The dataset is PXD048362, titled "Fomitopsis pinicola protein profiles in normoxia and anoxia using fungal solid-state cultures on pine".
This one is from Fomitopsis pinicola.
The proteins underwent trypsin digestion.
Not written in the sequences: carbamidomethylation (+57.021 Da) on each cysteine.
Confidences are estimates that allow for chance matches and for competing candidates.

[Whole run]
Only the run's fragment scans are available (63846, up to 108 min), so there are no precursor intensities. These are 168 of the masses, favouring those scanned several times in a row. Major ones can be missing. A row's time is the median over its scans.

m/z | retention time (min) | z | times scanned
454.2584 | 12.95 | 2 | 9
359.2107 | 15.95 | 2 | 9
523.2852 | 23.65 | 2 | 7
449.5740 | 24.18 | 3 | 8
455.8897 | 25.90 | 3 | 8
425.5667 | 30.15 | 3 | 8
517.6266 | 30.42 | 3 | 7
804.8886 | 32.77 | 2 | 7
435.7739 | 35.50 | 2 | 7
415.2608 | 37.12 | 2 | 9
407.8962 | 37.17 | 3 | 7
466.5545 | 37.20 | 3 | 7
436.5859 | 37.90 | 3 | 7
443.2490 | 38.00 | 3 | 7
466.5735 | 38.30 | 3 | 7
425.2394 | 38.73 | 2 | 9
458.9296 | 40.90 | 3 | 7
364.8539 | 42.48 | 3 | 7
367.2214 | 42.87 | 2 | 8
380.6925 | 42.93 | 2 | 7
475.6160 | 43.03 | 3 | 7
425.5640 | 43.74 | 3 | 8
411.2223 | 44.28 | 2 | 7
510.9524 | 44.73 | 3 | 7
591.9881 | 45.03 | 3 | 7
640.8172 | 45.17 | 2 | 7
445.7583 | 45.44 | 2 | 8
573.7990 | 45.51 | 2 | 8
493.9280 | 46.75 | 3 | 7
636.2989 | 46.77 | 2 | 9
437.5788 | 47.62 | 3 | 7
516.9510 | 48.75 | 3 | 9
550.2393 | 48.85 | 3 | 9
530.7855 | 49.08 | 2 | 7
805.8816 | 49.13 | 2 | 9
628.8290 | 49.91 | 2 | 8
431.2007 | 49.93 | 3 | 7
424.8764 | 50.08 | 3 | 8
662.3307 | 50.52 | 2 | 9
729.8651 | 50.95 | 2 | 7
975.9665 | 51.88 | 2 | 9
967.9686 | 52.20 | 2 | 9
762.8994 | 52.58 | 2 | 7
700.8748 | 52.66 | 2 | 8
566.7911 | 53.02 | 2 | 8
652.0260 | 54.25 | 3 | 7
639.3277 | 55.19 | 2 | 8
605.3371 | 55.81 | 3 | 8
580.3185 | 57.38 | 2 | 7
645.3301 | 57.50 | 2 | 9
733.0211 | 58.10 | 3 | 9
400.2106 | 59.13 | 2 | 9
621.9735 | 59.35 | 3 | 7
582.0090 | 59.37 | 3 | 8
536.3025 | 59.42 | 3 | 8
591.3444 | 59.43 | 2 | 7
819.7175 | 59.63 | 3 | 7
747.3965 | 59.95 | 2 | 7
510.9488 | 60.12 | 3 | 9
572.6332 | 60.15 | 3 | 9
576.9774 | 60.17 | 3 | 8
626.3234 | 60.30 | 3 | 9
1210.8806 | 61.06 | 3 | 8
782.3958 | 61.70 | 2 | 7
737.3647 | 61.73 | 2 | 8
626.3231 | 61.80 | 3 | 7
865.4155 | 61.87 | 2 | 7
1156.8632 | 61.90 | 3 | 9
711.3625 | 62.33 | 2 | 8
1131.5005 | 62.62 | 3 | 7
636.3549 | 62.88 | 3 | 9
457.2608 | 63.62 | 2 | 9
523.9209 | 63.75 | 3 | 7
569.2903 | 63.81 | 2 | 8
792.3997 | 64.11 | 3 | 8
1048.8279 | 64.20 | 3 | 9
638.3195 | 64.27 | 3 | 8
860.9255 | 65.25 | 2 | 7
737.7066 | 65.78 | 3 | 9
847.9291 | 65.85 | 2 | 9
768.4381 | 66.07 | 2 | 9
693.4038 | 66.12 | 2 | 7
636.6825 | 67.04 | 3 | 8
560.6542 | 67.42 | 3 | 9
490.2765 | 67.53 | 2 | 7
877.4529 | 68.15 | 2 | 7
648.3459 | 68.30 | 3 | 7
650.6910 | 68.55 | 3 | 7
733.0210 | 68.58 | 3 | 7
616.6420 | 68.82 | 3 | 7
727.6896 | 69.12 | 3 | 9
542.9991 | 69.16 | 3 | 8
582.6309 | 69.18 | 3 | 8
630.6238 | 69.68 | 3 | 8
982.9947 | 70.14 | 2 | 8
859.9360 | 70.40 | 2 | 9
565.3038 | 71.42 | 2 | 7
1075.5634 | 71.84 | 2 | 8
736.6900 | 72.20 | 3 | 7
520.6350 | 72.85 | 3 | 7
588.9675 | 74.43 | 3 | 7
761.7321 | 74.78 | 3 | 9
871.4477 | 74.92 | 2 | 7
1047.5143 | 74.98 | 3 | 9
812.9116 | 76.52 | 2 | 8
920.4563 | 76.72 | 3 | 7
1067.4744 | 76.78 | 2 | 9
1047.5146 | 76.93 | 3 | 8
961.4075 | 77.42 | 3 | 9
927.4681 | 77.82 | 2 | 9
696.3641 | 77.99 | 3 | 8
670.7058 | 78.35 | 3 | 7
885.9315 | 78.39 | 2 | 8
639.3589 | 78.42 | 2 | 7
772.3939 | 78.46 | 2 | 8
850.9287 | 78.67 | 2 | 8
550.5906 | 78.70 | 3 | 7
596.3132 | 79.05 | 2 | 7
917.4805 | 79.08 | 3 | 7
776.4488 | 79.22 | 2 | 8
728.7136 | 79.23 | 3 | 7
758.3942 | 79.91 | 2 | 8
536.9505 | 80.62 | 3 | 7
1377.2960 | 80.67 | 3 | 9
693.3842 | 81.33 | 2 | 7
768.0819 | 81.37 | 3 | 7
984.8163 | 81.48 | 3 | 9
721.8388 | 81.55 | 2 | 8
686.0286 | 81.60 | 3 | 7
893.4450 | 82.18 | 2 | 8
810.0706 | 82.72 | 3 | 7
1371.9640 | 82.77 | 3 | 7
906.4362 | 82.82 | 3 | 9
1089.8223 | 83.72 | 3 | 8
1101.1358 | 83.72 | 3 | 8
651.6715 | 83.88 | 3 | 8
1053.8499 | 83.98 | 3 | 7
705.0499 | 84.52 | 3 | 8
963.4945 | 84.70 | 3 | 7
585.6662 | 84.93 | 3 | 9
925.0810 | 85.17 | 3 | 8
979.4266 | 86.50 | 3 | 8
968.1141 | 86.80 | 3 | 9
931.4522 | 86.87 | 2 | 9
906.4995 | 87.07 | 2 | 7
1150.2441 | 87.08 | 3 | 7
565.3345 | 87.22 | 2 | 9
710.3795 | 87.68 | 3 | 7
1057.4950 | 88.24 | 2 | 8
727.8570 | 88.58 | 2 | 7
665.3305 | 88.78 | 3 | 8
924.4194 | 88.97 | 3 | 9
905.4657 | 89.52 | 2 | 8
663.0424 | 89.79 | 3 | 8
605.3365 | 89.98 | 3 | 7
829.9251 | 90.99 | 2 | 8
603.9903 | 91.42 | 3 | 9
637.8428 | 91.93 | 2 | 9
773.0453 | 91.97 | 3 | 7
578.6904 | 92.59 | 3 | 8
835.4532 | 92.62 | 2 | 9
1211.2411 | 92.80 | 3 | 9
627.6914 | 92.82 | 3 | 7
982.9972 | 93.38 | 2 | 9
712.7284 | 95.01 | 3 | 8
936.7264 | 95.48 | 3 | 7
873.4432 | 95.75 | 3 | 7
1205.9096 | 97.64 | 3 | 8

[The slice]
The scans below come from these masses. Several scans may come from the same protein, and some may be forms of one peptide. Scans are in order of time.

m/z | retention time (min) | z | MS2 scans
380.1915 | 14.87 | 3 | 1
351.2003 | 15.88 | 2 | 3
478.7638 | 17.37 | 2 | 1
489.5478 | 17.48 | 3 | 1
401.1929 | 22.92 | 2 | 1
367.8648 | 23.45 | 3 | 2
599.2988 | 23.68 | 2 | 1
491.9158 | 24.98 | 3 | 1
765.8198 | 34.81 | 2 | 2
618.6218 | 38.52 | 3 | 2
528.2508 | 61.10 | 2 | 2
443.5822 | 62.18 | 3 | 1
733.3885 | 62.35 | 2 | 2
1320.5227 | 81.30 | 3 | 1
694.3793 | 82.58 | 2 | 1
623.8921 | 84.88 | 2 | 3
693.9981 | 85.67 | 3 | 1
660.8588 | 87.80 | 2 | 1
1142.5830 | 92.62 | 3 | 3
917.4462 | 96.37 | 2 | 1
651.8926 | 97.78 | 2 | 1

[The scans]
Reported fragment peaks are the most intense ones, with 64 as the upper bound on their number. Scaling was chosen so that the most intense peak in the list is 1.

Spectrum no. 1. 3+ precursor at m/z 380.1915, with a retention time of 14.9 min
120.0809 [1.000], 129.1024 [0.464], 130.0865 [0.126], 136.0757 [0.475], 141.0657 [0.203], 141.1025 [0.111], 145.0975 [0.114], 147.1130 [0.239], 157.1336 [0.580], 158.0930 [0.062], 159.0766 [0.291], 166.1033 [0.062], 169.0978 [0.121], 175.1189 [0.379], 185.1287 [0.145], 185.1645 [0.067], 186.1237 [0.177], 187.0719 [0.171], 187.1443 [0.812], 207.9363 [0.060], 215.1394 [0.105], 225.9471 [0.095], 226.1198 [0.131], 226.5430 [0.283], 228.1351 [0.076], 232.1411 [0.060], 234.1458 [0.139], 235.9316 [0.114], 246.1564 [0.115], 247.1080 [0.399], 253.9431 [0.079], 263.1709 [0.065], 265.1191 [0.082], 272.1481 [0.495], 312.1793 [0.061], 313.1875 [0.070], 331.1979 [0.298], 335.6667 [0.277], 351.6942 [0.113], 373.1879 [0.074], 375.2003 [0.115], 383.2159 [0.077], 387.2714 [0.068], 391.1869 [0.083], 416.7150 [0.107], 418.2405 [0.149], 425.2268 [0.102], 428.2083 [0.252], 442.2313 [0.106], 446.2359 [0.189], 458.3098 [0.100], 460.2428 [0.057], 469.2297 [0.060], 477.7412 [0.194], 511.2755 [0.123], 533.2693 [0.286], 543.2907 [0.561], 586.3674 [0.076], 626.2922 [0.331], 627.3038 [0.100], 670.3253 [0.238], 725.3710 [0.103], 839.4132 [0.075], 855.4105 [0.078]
Assigned peaks: 175.12 = y1; 312.18 = y2; 383.22 = y3; 511.28 = y4; 725.37 = y6; 839.41 = y7; 187.07 = b2; 158.09 = y1-NH3; 159.08 = a2
Best hit: GEINVDQAHR
Chance of being right: 0.90
Protein: NAD-binding protein (FOMPIDRAFT_148670, S8FSR0, Fomitopsis schrenkii)
Likely also present: ALVGQHDSVGR [z=3] - 185.13 = b2; 232.14 = y2; 418.24 = y4; 533.27 = y5; 670.33 = y6; 855.41 = y8

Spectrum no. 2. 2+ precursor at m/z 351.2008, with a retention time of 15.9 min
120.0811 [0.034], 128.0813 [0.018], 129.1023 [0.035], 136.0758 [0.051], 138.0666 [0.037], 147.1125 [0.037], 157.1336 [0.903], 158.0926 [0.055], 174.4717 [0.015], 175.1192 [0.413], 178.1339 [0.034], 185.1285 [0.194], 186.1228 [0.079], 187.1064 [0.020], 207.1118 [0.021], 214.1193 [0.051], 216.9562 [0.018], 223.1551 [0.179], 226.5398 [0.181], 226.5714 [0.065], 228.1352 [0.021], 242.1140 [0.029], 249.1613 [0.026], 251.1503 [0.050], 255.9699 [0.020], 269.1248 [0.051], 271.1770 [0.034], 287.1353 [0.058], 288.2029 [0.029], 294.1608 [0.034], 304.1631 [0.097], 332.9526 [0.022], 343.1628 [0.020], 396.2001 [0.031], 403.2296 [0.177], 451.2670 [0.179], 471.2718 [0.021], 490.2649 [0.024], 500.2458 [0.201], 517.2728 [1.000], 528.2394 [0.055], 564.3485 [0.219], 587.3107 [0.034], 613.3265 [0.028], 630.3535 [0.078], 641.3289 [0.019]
Assigned peaks: none
Best hit: unassigned

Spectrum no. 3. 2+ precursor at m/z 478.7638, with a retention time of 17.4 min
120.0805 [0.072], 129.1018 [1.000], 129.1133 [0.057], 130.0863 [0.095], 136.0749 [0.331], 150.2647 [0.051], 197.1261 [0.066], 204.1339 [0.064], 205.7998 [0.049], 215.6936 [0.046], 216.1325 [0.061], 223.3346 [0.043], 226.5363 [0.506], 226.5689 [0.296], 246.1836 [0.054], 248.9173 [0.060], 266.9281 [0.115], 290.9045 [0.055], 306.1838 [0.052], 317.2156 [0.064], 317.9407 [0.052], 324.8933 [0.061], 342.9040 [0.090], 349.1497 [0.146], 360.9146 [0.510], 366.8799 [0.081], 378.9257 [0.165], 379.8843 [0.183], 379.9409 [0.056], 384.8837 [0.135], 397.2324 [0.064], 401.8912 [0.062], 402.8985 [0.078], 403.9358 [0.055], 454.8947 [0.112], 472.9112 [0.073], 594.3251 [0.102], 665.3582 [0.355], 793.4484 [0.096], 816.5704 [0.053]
Assigned peaks: 204.13 = y2; 317.22 = y3; 216.13 = y4++; 594.33 = y5; 665.36 = y6; 793.45 = y7; 397.23 = y7++; 129.10 = y1-H2O; 130.09 = y1-NH3; 349.15 = internal AYN; 136.07 = immonium Y
Best hit: YKAYNLGK
Chance of being right: 0.99
Protein: NAD-dependent epimerase/dehydratase domain-containing protein (FOMPIDRAFT_1028703, S8EEI0, Fomitopsis schrenkii)

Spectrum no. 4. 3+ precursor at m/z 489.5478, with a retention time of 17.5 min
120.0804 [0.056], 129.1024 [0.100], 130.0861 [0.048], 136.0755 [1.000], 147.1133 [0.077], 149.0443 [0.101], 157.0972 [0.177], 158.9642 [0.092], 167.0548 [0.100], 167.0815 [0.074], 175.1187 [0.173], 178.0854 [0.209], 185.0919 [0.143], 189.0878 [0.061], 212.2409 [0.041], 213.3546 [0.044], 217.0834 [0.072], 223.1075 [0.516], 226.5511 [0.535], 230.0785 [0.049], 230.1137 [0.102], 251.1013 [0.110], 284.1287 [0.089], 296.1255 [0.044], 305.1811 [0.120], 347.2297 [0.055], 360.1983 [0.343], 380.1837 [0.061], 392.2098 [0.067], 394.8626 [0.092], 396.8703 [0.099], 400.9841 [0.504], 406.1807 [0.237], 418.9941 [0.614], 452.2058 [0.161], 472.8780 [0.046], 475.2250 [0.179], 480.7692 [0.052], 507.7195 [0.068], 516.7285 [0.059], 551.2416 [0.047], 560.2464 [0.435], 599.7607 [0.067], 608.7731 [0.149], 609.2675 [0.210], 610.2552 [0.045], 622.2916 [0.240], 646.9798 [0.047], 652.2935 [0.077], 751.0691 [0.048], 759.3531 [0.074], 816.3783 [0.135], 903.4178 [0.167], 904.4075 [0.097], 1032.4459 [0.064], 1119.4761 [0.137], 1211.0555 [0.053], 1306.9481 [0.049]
Assigned peaks: 175.12 = y1; 360.20 = y3; 475.23 = y4; 622.29 = y5; 759.35 = y6; 380.18 = y6++; 816.38 = y7; 903.42 = y8; 452.21 = y8++; 1032.45 = y9; 516.73 = y9++; 1119.48 = y10; 560.25 = y10++; 608.77 = y11++; 406.18 = y11+++; 652.29 = y12++; 251.10 = b2; 507.72 = y9-H2O++; 551.24 = y10-H2O++; 599.76 = y11-H2O++; 223.11 = a2; 157.10 = internal SP-CO; 167.08 = internal SP-H2O; 185.09 = internal SP; 189.09 = internal SE-CO; 217.08 = internal SE; 120.08 = immonium F; 136.08 = immonium Y
Best hit: YSPSESGHFDGQR
Chance of being right: 0.99
Protein: NAD-binding protein (FOMPIDRAFT_148670, S8FSR0, Fomitopsis schrenkii)

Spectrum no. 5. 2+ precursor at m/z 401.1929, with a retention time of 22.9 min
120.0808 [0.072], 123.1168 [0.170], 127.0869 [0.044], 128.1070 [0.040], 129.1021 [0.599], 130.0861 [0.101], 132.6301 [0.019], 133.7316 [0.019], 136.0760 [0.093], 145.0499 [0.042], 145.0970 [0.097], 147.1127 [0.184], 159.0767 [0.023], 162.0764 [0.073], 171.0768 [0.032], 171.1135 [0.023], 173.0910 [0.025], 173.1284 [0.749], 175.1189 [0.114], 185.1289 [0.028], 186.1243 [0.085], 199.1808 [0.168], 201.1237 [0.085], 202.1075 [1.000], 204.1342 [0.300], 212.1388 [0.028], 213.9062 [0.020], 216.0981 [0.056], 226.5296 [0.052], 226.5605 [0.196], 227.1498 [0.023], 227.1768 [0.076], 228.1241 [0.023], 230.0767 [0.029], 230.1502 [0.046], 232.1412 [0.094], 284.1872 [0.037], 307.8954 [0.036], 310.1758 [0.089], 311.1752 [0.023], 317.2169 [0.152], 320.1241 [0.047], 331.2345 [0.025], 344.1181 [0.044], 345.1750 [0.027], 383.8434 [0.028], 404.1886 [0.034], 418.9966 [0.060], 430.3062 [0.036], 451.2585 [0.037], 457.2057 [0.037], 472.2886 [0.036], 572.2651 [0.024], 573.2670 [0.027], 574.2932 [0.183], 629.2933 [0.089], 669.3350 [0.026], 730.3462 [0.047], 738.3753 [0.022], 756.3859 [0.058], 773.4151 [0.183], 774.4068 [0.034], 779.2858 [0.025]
Assigned peaks: 147.11 = y1; 310.18 = y2; 572.27 = y4; 629.29 = y5; 730.35 = y6; 173.09 = b2; 129.10 = y1-H2O; 130.09 = y1-NH3; 145.10 = a2; 120.08 = immonium F; 136.08 = immonium Y
Best hit: ATGFDYK
Chance of being right: 0.90
Protein: NAD-dependent epimerase/dehydratase domain-containing protein (FOMPIDRAFT_1028703, S8EEI0, Fomitopsis schrenkii)

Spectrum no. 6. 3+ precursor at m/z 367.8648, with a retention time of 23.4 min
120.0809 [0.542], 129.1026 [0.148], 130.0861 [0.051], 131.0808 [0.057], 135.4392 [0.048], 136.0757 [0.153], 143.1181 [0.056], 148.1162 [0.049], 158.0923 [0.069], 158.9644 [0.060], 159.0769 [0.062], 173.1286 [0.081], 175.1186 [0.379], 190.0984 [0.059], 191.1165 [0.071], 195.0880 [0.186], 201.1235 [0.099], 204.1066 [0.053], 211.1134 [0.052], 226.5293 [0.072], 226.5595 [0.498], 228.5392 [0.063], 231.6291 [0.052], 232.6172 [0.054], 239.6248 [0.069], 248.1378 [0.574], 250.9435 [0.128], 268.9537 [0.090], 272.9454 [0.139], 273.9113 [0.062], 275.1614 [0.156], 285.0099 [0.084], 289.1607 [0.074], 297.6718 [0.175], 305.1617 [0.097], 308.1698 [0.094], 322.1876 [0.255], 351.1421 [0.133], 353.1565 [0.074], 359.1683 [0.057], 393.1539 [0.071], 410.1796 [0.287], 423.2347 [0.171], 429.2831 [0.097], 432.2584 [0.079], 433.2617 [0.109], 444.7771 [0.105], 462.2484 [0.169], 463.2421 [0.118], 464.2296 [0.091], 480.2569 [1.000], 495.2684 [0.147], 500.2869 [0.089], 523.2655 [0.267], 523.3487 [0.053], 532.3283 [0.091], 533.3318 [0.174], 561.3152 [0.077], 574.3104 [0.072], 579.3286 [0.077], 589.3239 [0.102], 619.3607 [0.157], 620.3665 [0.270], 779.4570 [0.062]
Assigned peaks: 175.12 = y1; 322.19 = y2; 423.23 = y3; 480.26 = y4; 579.33 = y5; 353.16 = b3; 410.18 = b4; 523.27 = b5; 464.23 = b9++; 158.09 = y1-NH3; 305.16 = y2-NH3; 462.25 = y4-H2O; 231.63 = y4-H2O++; 561.32 = y5-H2O; 393.15 = b4-NH3; 495.27 = a5; 308.17 = internal HGL; 120.08 = immonium F
Best hit: SQHGLVGTFR
Chance of being right: 0.99
Protein: Mitochondrial carrier (FOMPIDRAFT_1030957, S8E284, Fomitopsis schrenkii)

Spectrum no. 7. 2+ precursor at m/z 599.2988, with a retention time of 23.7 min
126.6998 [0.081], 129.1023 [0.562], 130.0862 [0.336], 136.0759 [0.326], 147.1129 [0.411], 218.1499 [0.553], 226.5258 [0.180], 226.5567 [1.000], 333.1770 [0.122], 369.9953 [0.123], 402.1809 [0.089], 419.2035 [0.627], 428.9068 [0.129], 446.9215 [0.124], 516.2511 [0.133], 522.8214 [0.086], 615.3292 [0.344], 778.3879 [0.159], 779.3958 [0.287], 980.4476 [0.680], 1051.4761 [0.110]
Assigned peaks: 147.11 = y1; 218.15 = y2; 333.18 = y3; 779.40 = y7; 419.20 = b3; 516.25 = b4; 615.33 = b5; 778.39 = b6; 980.45 = b8; 1051.48 = b9; 129.10 = y1-H2O; 130.09 = y1-NH3; 402.18 = b3-NH3; 136.08 = immonium Y
Best hit: RFDPVYSDAK
Chance of being right: 0.99
Protein: NAD-binding protein (FOMPIDRAFT_148670, S8FSR0, Fomitopsis schrenkii)

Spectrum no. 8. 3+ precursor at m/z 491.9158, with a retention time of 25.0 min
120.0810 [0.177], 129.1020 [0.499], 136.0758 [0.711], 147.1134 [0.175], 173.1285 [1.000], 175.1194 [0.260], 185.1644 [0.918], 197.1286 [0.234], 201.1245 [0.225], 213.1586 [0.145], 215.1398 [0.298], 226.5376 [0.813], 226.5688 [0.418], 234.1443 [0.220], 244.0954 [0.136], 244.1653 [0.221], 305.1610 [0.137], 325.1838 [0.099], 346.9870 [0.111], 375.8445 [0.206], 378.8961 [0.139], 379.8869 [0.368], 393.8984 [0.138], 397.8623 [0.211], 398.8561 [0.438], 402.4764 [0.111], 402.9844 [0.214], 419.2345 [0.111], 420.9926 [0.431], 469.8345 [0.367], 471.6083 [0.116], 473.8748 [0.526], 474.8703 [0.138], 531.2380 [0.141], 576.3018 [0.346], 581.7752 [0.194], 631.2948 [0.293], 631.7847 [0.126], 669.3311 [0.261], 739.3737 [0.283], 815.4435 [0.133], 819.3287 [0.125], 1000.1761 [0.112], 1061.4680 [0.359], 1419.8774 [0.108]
Assigned peaks: 147.11 = y1; 244.17 = y2; 669.33 = y6; 1061.47 = y9; 531.24 = y9++; 631.29 = y11++; 213.16 = b2; 129.10 = y1-H2O; 185.16 = a2; 136.08 = immonium Y
Best hit: VISIDNYHNSSPK
Chance of being right: 0.90
Protein: NAD-dependent epimerase/dehydratase domain-containing protein (FOMPIDRAFT_1028703, S8EEI0, Fomitopsis schrenkii)

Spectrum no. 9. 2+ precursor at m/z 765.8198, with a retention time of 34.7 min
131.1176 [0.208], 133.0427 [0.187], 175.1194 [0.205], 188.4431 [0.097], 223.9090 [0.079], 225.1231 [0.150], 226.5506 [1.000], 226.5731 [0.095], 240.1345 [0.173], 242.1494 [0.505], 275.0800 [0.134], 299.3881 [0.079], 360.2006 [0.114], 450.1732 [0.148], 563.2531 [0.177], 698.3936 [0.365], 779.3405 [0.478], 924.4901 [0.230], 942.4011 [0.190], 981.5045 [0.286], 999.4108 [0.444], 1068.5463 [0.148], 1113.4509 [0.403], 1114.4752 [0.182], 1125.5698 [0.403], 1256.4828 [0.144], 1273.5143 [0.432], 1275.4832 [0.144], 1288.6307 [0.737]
Assigned peaks: 175.12 = y1; 450.17 = y3; 563.25 = y4; 779.34 = y6; 942.40 = y7; 999.41 = y8; 1113.45 = y9; 1273.51 = y10; 1256.48 = y10-NH3; 240.13 = b3-H2O; 133.04 = immonium C(cam)
Best hit: ASVCNGYSELCDR
Chance of being right: 0.99
Protein: PLC-like phosphodiesterase (DAEQUDRAFT_15948, A0A165UIZ3, Daedalea quercina)
Likely also present: IQYGSGPEPIQANR [z=2] - 242.15 = b2; 360.20 = y3; 698.39 = y6; 924.49 = y8; 981.50 = y9; 1068.55 = y10; 1288.63 = y12

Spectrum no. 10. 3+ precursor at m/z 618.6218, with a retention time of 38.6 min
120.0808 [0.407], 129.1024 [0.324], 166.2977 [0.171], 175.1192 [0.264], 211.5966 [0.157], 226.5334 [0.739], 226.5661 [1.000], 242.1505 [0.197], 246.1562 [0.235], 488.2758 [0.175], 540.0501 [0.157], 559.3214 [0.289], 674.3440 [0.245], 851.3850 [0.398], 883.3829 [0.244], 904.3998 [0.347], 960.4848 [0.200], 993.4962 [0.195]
Assigned peaks: 175.12 = y1; 246.16 = y2; 488.28 = y4; 559.32 = y5; 674.34 = y6; 904.40 = y8; 851.39 = b8
Best hit: LLAHEGDDVDDDAELAR
Chance of being right: 0.90
Protein: MFS general substrate transporter (FOMPIDRAFT_1022285, S8EK99, Fomitopsis schrenkii)

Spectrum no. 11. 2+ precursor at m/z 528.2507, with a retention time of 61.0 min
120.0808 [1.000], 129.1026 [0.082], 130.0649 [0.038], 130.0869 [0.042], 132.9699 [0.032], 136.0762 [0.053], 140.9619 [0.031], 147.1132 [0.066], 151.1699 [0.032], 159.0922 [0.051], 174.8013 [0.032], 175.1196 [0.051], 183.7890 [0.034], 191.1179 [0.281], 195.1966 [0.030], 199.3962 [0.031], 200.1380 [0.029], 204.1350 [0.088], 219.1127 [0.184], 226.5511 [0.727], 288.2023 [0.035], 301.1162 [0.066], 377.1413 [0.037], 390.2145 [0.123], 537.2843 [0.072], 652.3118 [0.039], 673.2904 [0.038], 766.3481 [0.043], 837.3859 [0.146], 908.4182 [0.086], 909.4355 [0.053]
Assigned peaks: 147.11 = y1; 204.14 = y2; 390.21 = y3; 537.28 = y4; 652.31 = y5; 766.35 = y6; 837.39 = y7; 908.42 = y8; 219.11 = b2; 129.10 = y1-H2O; 130.09 = y1-NH3; 191.12 = a2; 301.12 = internal AND; 120.08 = immonium F; 159.09 = immonium W
Best hit: FAANDFWGK
Chance of being right: 0.99
Protein: Mitochondrial carrier (FOMPIDRAFT_1030957, S8E284, Fomitopsis schrenkii)

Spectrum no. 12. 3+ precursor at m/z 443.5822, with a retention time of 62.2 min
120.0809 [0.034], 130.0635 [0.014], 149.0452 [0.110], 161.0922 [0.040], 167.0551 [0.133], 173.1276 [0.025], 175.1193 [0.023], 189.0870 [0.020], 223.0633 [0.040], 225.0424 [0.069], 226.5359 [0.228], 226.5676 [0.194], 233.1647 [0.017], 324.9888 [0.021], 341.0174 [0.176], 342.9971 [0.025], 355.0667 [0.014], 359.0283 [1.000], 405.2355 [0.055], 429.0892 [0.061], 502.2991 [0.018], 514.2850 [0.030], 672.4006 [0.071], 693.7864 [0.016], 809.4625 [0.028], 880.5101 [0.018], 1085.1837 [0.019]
Assigned peaks: 175.12 = y1; 502.30 = y4; 672.40 = y6; 809.46 = y7; 405.24 = y7++; 514.29 = y9++; 189.09 = b2; 161.09 = a2; 120.08 = immonium F
Best hit: TSLFAHGIDVLR
Chance of being right: 0.90
Protein: ARM repeat-containing protein (DAEQUDRAFT_702717, A0A165TQL1, Daedalea quercina)

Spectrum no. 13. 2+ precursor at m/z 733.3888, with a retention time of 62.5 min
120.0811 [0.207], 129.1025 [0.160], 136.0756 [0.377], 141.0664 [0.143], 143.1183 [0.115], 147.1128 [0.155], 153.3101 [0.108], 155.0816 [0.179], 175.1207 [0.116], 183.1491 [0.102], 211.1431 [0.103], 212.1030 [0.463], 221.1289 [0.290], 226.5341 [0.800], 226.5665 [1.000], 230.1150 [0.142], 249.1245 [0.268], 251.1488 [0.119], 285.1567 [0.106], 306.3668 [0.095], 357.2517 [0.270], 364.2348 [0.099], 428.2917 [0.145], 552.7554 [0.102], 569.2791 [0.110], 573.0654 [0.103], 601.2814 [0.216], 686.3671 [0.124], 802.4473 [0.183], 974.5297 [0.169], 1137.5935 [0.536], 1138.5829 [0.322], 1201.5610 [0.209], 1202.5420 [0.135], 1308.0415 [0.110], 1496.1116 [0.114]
Assigned peaks: 147.11 = y1; 357.25 = y3; 428.29 = y4; 802.45 = y7; 974.53 = y9; 1137.59 = y10; 230.12 = b3; 129.10 = y1-H2O; 141.07 = b2-H2O; 212.10 = b3-H2O; 136.08 = immonium Y
Best hit: GTAVYTASWTAPLK
Chance of being right: 0.99
Protein: NAD-binding protein (FOMPIDRAFT_148670, S8FSR0, Fomitopsis schrenkii)

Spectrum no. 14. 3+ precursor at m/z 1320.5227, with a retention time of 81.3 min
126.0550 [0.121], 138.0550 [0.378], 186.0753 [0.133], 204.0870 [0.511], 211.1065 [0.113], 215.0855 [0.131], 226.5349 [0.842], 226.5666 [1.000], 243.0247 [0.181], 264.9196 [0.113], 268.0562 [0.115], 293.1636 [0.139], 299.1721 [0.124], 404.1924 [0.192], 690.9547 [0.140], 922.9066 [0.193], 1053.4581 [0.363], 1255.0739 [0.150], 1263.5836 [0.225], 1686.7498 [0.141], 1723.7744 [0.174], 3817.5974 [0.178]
Assigned peaks: none
Best hit: unassigned

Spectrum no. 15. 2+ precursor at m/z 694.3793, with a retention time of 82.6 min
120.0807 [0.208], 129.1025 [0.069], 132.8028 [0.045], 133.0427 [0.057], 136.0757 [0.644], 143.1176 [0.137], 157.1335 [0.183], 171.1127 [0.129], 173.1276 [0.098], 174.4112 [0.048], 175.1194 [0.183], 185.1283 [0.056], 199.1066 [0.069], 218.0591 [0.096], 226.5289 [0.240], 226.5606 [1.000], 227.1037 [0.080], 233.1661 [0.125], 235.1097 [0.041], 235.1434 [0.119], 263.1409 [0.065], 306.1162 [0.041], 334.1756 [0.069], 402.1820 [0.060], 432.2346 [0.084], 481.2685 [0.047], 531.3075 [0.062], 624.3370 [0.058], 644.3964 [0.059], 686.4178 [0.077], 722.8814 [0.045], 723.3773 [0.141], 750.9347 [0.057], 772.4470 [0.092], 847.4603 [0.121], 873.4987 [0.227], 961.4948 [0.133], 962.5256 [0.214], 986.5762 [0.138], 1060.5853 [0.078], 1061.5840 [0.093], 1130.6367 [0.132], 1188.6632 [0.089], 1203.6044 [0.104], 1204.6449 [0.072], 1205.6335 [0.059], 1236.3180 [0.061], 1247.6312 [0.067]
Assigned peaks: 175.12 = y1; 432.23 = y3; 531.31 = y4; 644.40 = y5; 772.45 = y6; 873.50 = y7; 986.58 = y8; 185.13 = b2; 402.18 = b4; 157.13 = a2; 133.04 = immonium C(cam)
Best hit: ALGCLTQLVWAR
Chance of being right: 0.99
Protein: Citrate synthase (FOMPIDRAFT_1044595, S8EPS7, Fomitopsis schrenkii)

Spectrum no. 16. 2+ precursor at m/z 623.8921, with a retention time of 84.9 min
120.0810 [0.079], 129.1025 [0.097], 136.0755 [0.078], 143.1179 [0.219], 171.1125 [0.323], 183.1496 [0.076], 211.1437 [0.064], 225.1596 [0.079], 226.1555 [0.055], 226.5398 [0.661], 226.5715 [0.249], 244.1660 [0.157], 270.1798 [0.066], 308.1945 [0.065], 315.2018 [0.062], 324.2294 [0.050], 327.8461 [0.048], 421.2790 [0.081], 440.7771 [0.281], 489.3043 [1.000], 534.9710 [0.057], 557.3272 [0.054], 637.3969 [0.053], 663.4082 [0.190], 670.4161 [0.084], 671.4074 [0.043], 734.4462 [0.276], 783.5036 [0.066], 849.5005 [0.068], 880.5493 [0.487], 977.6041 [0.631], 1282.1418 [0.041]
Assigned peaks: 244.17 = y2; 315.20 = y3; 557.33 = y5; 670.42 = y6; 783.50 = y7; 880.55 = y8; 440.78 = y8++; 977.60 = y9; 489.30 = y9++; 171.11 = b2; 270.18 = b3; 129.10 = y1-H2O; 226.16 = y2-H2O; 143.12 = a2; 183.15 = internal PL-CO; 211.14 = internal PL; 308.19 = internal PPL; 324.23 = internal PLL; 421.28 = internal PPLL; 663.41 = internal PPLLLE
Best hit: GLVPPLLLEAPK
Chance of being right: 0.99
Protein: Mitochondrial carrier (FOMPIDRAFT_1030957, S8E284, Fomitopsis schrenkii)

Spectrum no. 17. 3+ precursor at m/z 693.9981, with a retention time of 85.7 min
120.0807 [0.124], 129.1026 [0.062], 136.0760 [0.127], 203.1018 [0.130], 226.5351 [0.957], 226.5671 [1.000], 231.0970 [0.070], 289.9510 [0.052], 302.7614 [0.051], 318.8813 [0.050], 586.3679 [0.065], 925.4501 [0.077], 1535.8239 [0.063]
Assigned peaks: 586.37 = y5; 925.45 = y15++; 231.10 = b2; 203.10 = a2; 136.08 = immonium Y
Best hit: TEYWTHTLEDSMNLLAR
Chance of being right: 0.60
Other contenders: something unlisted (prob. 0.40)
Protein: Citrate synthase (FOMPIDRAFT_1044595, S8EPS7, Fomitopsis schrenkii), if the peptide is right

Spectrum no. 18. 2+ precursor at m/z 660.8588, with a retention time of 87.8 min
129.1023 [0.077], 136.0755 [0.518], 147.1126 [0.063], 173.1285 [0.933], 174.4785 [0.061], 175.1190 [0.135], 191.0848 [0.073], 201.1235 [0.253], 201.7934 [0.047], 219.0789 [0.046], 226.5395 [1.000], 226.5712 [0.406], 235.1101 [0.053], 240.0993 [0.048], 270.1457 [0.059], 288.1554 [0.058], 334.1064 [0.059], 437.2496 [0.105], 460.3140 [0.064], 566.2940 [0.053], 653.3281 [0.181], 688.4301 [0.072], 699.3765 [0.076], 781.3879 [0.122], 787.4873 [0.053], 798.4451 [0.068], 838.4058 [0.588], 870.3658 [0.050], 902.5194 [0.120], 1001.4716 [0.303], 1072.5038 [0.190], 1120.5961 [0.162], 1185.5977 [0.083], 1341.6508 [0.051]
Assigned peaks: 147.11 = y1; 460.31 = y4; 688.43 = y6; 787.49 = y7; 902.52 = y8; 1120.60 = y10; 201.12 = b2; 288.16 = b3; 129.10 = y1-H2O; 270.15 = b3-H2O; 173.13 = a2; 334.11 = internal SMD
Best hit: SLSMDVIDTLVK
Chance of being right: 0.99
Protein: Citrate synthase (FOMPIDRAFT_1044595, S8EPS7, Fomitopsis schrenkii)
Likely also present: SIEQALGVLAYGQSEYVR [z=3] - 175.12 = y1; 437.25 = y3; 566.29 = y4; 653.33 = y5; 781.39 = y6; 838.41 = y7; 1001.47 = y8; 1072.50 = y9; 1185.60 = y10

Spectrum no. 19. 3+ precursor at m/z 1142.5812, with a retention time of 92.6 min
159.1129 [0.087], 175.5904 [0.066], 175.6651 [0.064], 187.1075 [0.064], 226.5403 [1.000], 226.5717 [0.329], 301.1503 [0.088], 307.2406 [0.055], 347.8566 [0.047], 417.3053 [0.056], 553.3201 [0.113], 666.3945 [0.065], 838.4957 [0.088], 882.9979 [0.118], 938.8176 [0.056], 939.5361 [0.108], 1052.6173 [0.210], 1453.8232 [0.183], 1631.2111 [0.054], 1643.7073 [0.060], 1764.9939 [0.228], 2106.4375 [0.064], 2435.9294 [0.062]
Assigned peaks: 553.32 = y5; 838.50 = y8; 939.54 = y9; 1052.62 = y10; 1453.82 = y14; 1764.99 = y17; 883.00 = y17++; 187.11 = b2; 301.15 = b3; 159.11 = a2
Best hit: SVNAGEAQSAEFDGQGLPTISNTVLTTAILHAGR
Chance of being right: 0.90
Protein: NAD-binding protein (FOMPIDRAFT_148670, S8FSR0, Fomitopsis schrenkii)

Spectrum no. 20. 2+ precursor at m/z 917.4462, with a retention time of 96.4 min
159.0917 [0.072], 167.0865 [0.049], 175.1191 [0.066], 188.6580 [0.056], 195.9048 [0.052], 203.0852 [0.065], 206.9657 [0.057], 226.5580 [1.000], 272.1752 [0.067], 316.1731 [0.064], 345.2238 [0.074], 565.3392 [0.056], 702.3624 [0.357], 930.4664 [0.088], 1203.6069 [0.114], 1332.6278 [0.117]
Assigned peaks: 175.12 = y1; 345.22 = y3; 702.36 = y6; 930.47 = y8; 1203.61 = y11; 1332.63 = y12; 203.09 = b2; 316.17 = b3; 159.09 = immonium W
Best hit: AMLWESSVLDPMEGIR
Chance of being right: 0.99
Protein: Citrate synthase (FOMPIDRAFT_1044595, S8EPS7, Fomitopsis schrenkii)

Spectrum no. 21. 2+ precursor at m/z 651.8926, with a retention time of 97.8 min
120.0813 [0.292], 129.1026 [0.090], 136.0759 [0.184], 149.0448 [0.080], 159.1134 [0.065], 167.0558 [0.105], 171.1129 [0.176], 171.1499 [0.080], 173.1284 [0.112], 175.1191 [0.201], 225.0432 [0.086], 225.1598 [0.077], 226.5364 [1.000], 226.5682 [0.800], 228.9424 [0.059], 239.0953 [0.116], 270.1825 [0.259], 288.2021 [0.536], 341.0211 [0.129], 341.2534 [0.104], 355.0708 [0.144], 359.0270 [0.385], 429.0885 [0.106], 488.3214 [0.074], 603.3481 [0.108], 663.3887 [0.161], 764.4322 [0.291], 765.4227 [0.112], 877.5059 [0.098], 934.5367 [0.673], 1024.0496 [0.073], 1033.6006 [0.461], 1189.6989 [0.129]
Assigned peaks: 175.12 = y1; 288.20 = y2; 663.39 = y5; 764.43 = y6; 877.51 = y7; 934.54 = y8; 1033.60 = y9; 1189.70 = y11; 171.11 = b2; 270.18 = b3; 120.08 = immonium F
Best hit: IGVVGLTLFDLR
Chance of being right: 0.99
Protein: NAD-binding protein (FOMPIDRAFT_148670, S8FSR0, Fomitopsis schrenkii)

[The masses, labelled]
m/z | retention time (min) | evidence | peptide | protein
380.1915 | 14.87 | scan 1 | GEINVDQAHR | NAD-binding protein (S8FSR0)
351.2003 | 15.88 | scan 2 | unlabelled | -
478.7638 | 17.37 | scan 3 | YKAYNLGK | NAD-dependent epimerase/dehydratase domain-containing protein (S8EEI0)
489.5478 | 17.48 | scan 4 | YSPSESGHFDGQR | NAD-binding protein (S8FSR0)
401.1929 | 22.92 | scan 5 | ATGFDYK | NAD-dependent epimerase/dehydratase domain-containing protein (S8EEI0)
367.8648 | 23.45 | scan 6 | SQHGLVGTFR | Mitochondrial carrier (S8E284)
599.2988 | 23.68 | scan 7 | RFDPVYSDAK | NAD-binding protein (S8FSR0)
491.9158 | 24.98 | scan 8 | VISIDNYHNSSPK | NAD-dependent epimerase/dehydratase domain-containing protein (S8EEI0)
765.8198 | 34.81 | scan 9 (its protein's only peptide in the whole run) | ASVCNGYSELCDR | PLC-like phosphodiesterase (A0A165UIZ3) (rests on one peptide)
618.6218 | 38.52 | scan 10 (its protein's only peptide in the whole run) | LLAHEGDDVDDDAELAR | MFS general substrate transporter (S8EK99) (rests on one peptide)
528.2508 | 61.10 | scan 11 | FAANDFWGK | Mitochondrial carrier (S8E284)
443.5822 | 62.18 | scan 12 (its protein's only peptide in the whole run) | TSLFAHGIDVLR | ARM repeat-containing protein (A0A165TQL1) (rests on one peptide)
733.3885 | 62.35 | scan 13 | GTAVYTASWTAPLK | NAD-binding protein (S8FSR0)
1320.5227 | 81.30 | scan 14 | unlabelled | -
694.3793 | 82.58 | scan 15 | ALGCLTQLVWAR | Citrate synthase (S8EPS7)
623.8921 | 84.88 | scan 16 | GLVPPLLLEAPK | Mitochondrial carrier (S8E284)
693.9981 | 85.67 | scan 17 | TEYWTHTLEDSMNLLAR (uncertain) | Citrate synthase (S8EPS7), if the peptide is right
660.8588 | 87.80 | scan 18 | SLSMDVIDTLVK | Citrate synthase (S8EPS7)
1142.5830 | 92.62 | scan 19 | SVNAGEAQSAEFDGQGLPTISNTVLTTAILHAGR | NAD-binding protein (S8FSR0)
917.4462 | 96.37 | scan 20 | AMLWESSVLDPMEGIR | Citrate synthase (S8EPS7)
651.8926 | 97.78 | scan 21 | IGVVGLTLFDLR | NAD-binding protein (S8FSR0)

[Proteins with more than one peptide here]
- Scans 1, 4, 7, 13, 19 and 21: 6 peptides of NAD-binding protein (FOMPIDRAFT_148670, S8FSR0, Fomitopsis schrenkii). These scans cover residues 34-45, 169-178, 279-292, 308-317, 338-350 and 366-399 of its 420 residues.
- Scans 3, 5 and 8: 3 peptides of NAD-dependent epimerase/dehydratase domain-containing protein (FOMPIDRAFT_1028703, S8EEI0, Fomitopsis schrenkii). These scans cover residues 754-766, 1011-1018 and 1034-1040 of its 1094 residues.
- Scans 6, 11 and 16: 3 peptides of Mitochondrial carrier (FOMPIDRAFT_1030957, S8E284, Fomitopsis schrenkii). These scans cover residues 46-55, 69-80 and 85-93 of its 304 residues.
- Scans 15, 18 and 20: 3 peptides of Citrate synthase (FOMPIDRAFT_1044595, S8EPS7, Fomitopsis schrenkii). These scans cover residues 72-87, 439-450 and 461-472 of its 474 residues. Scan 17 may belong here too.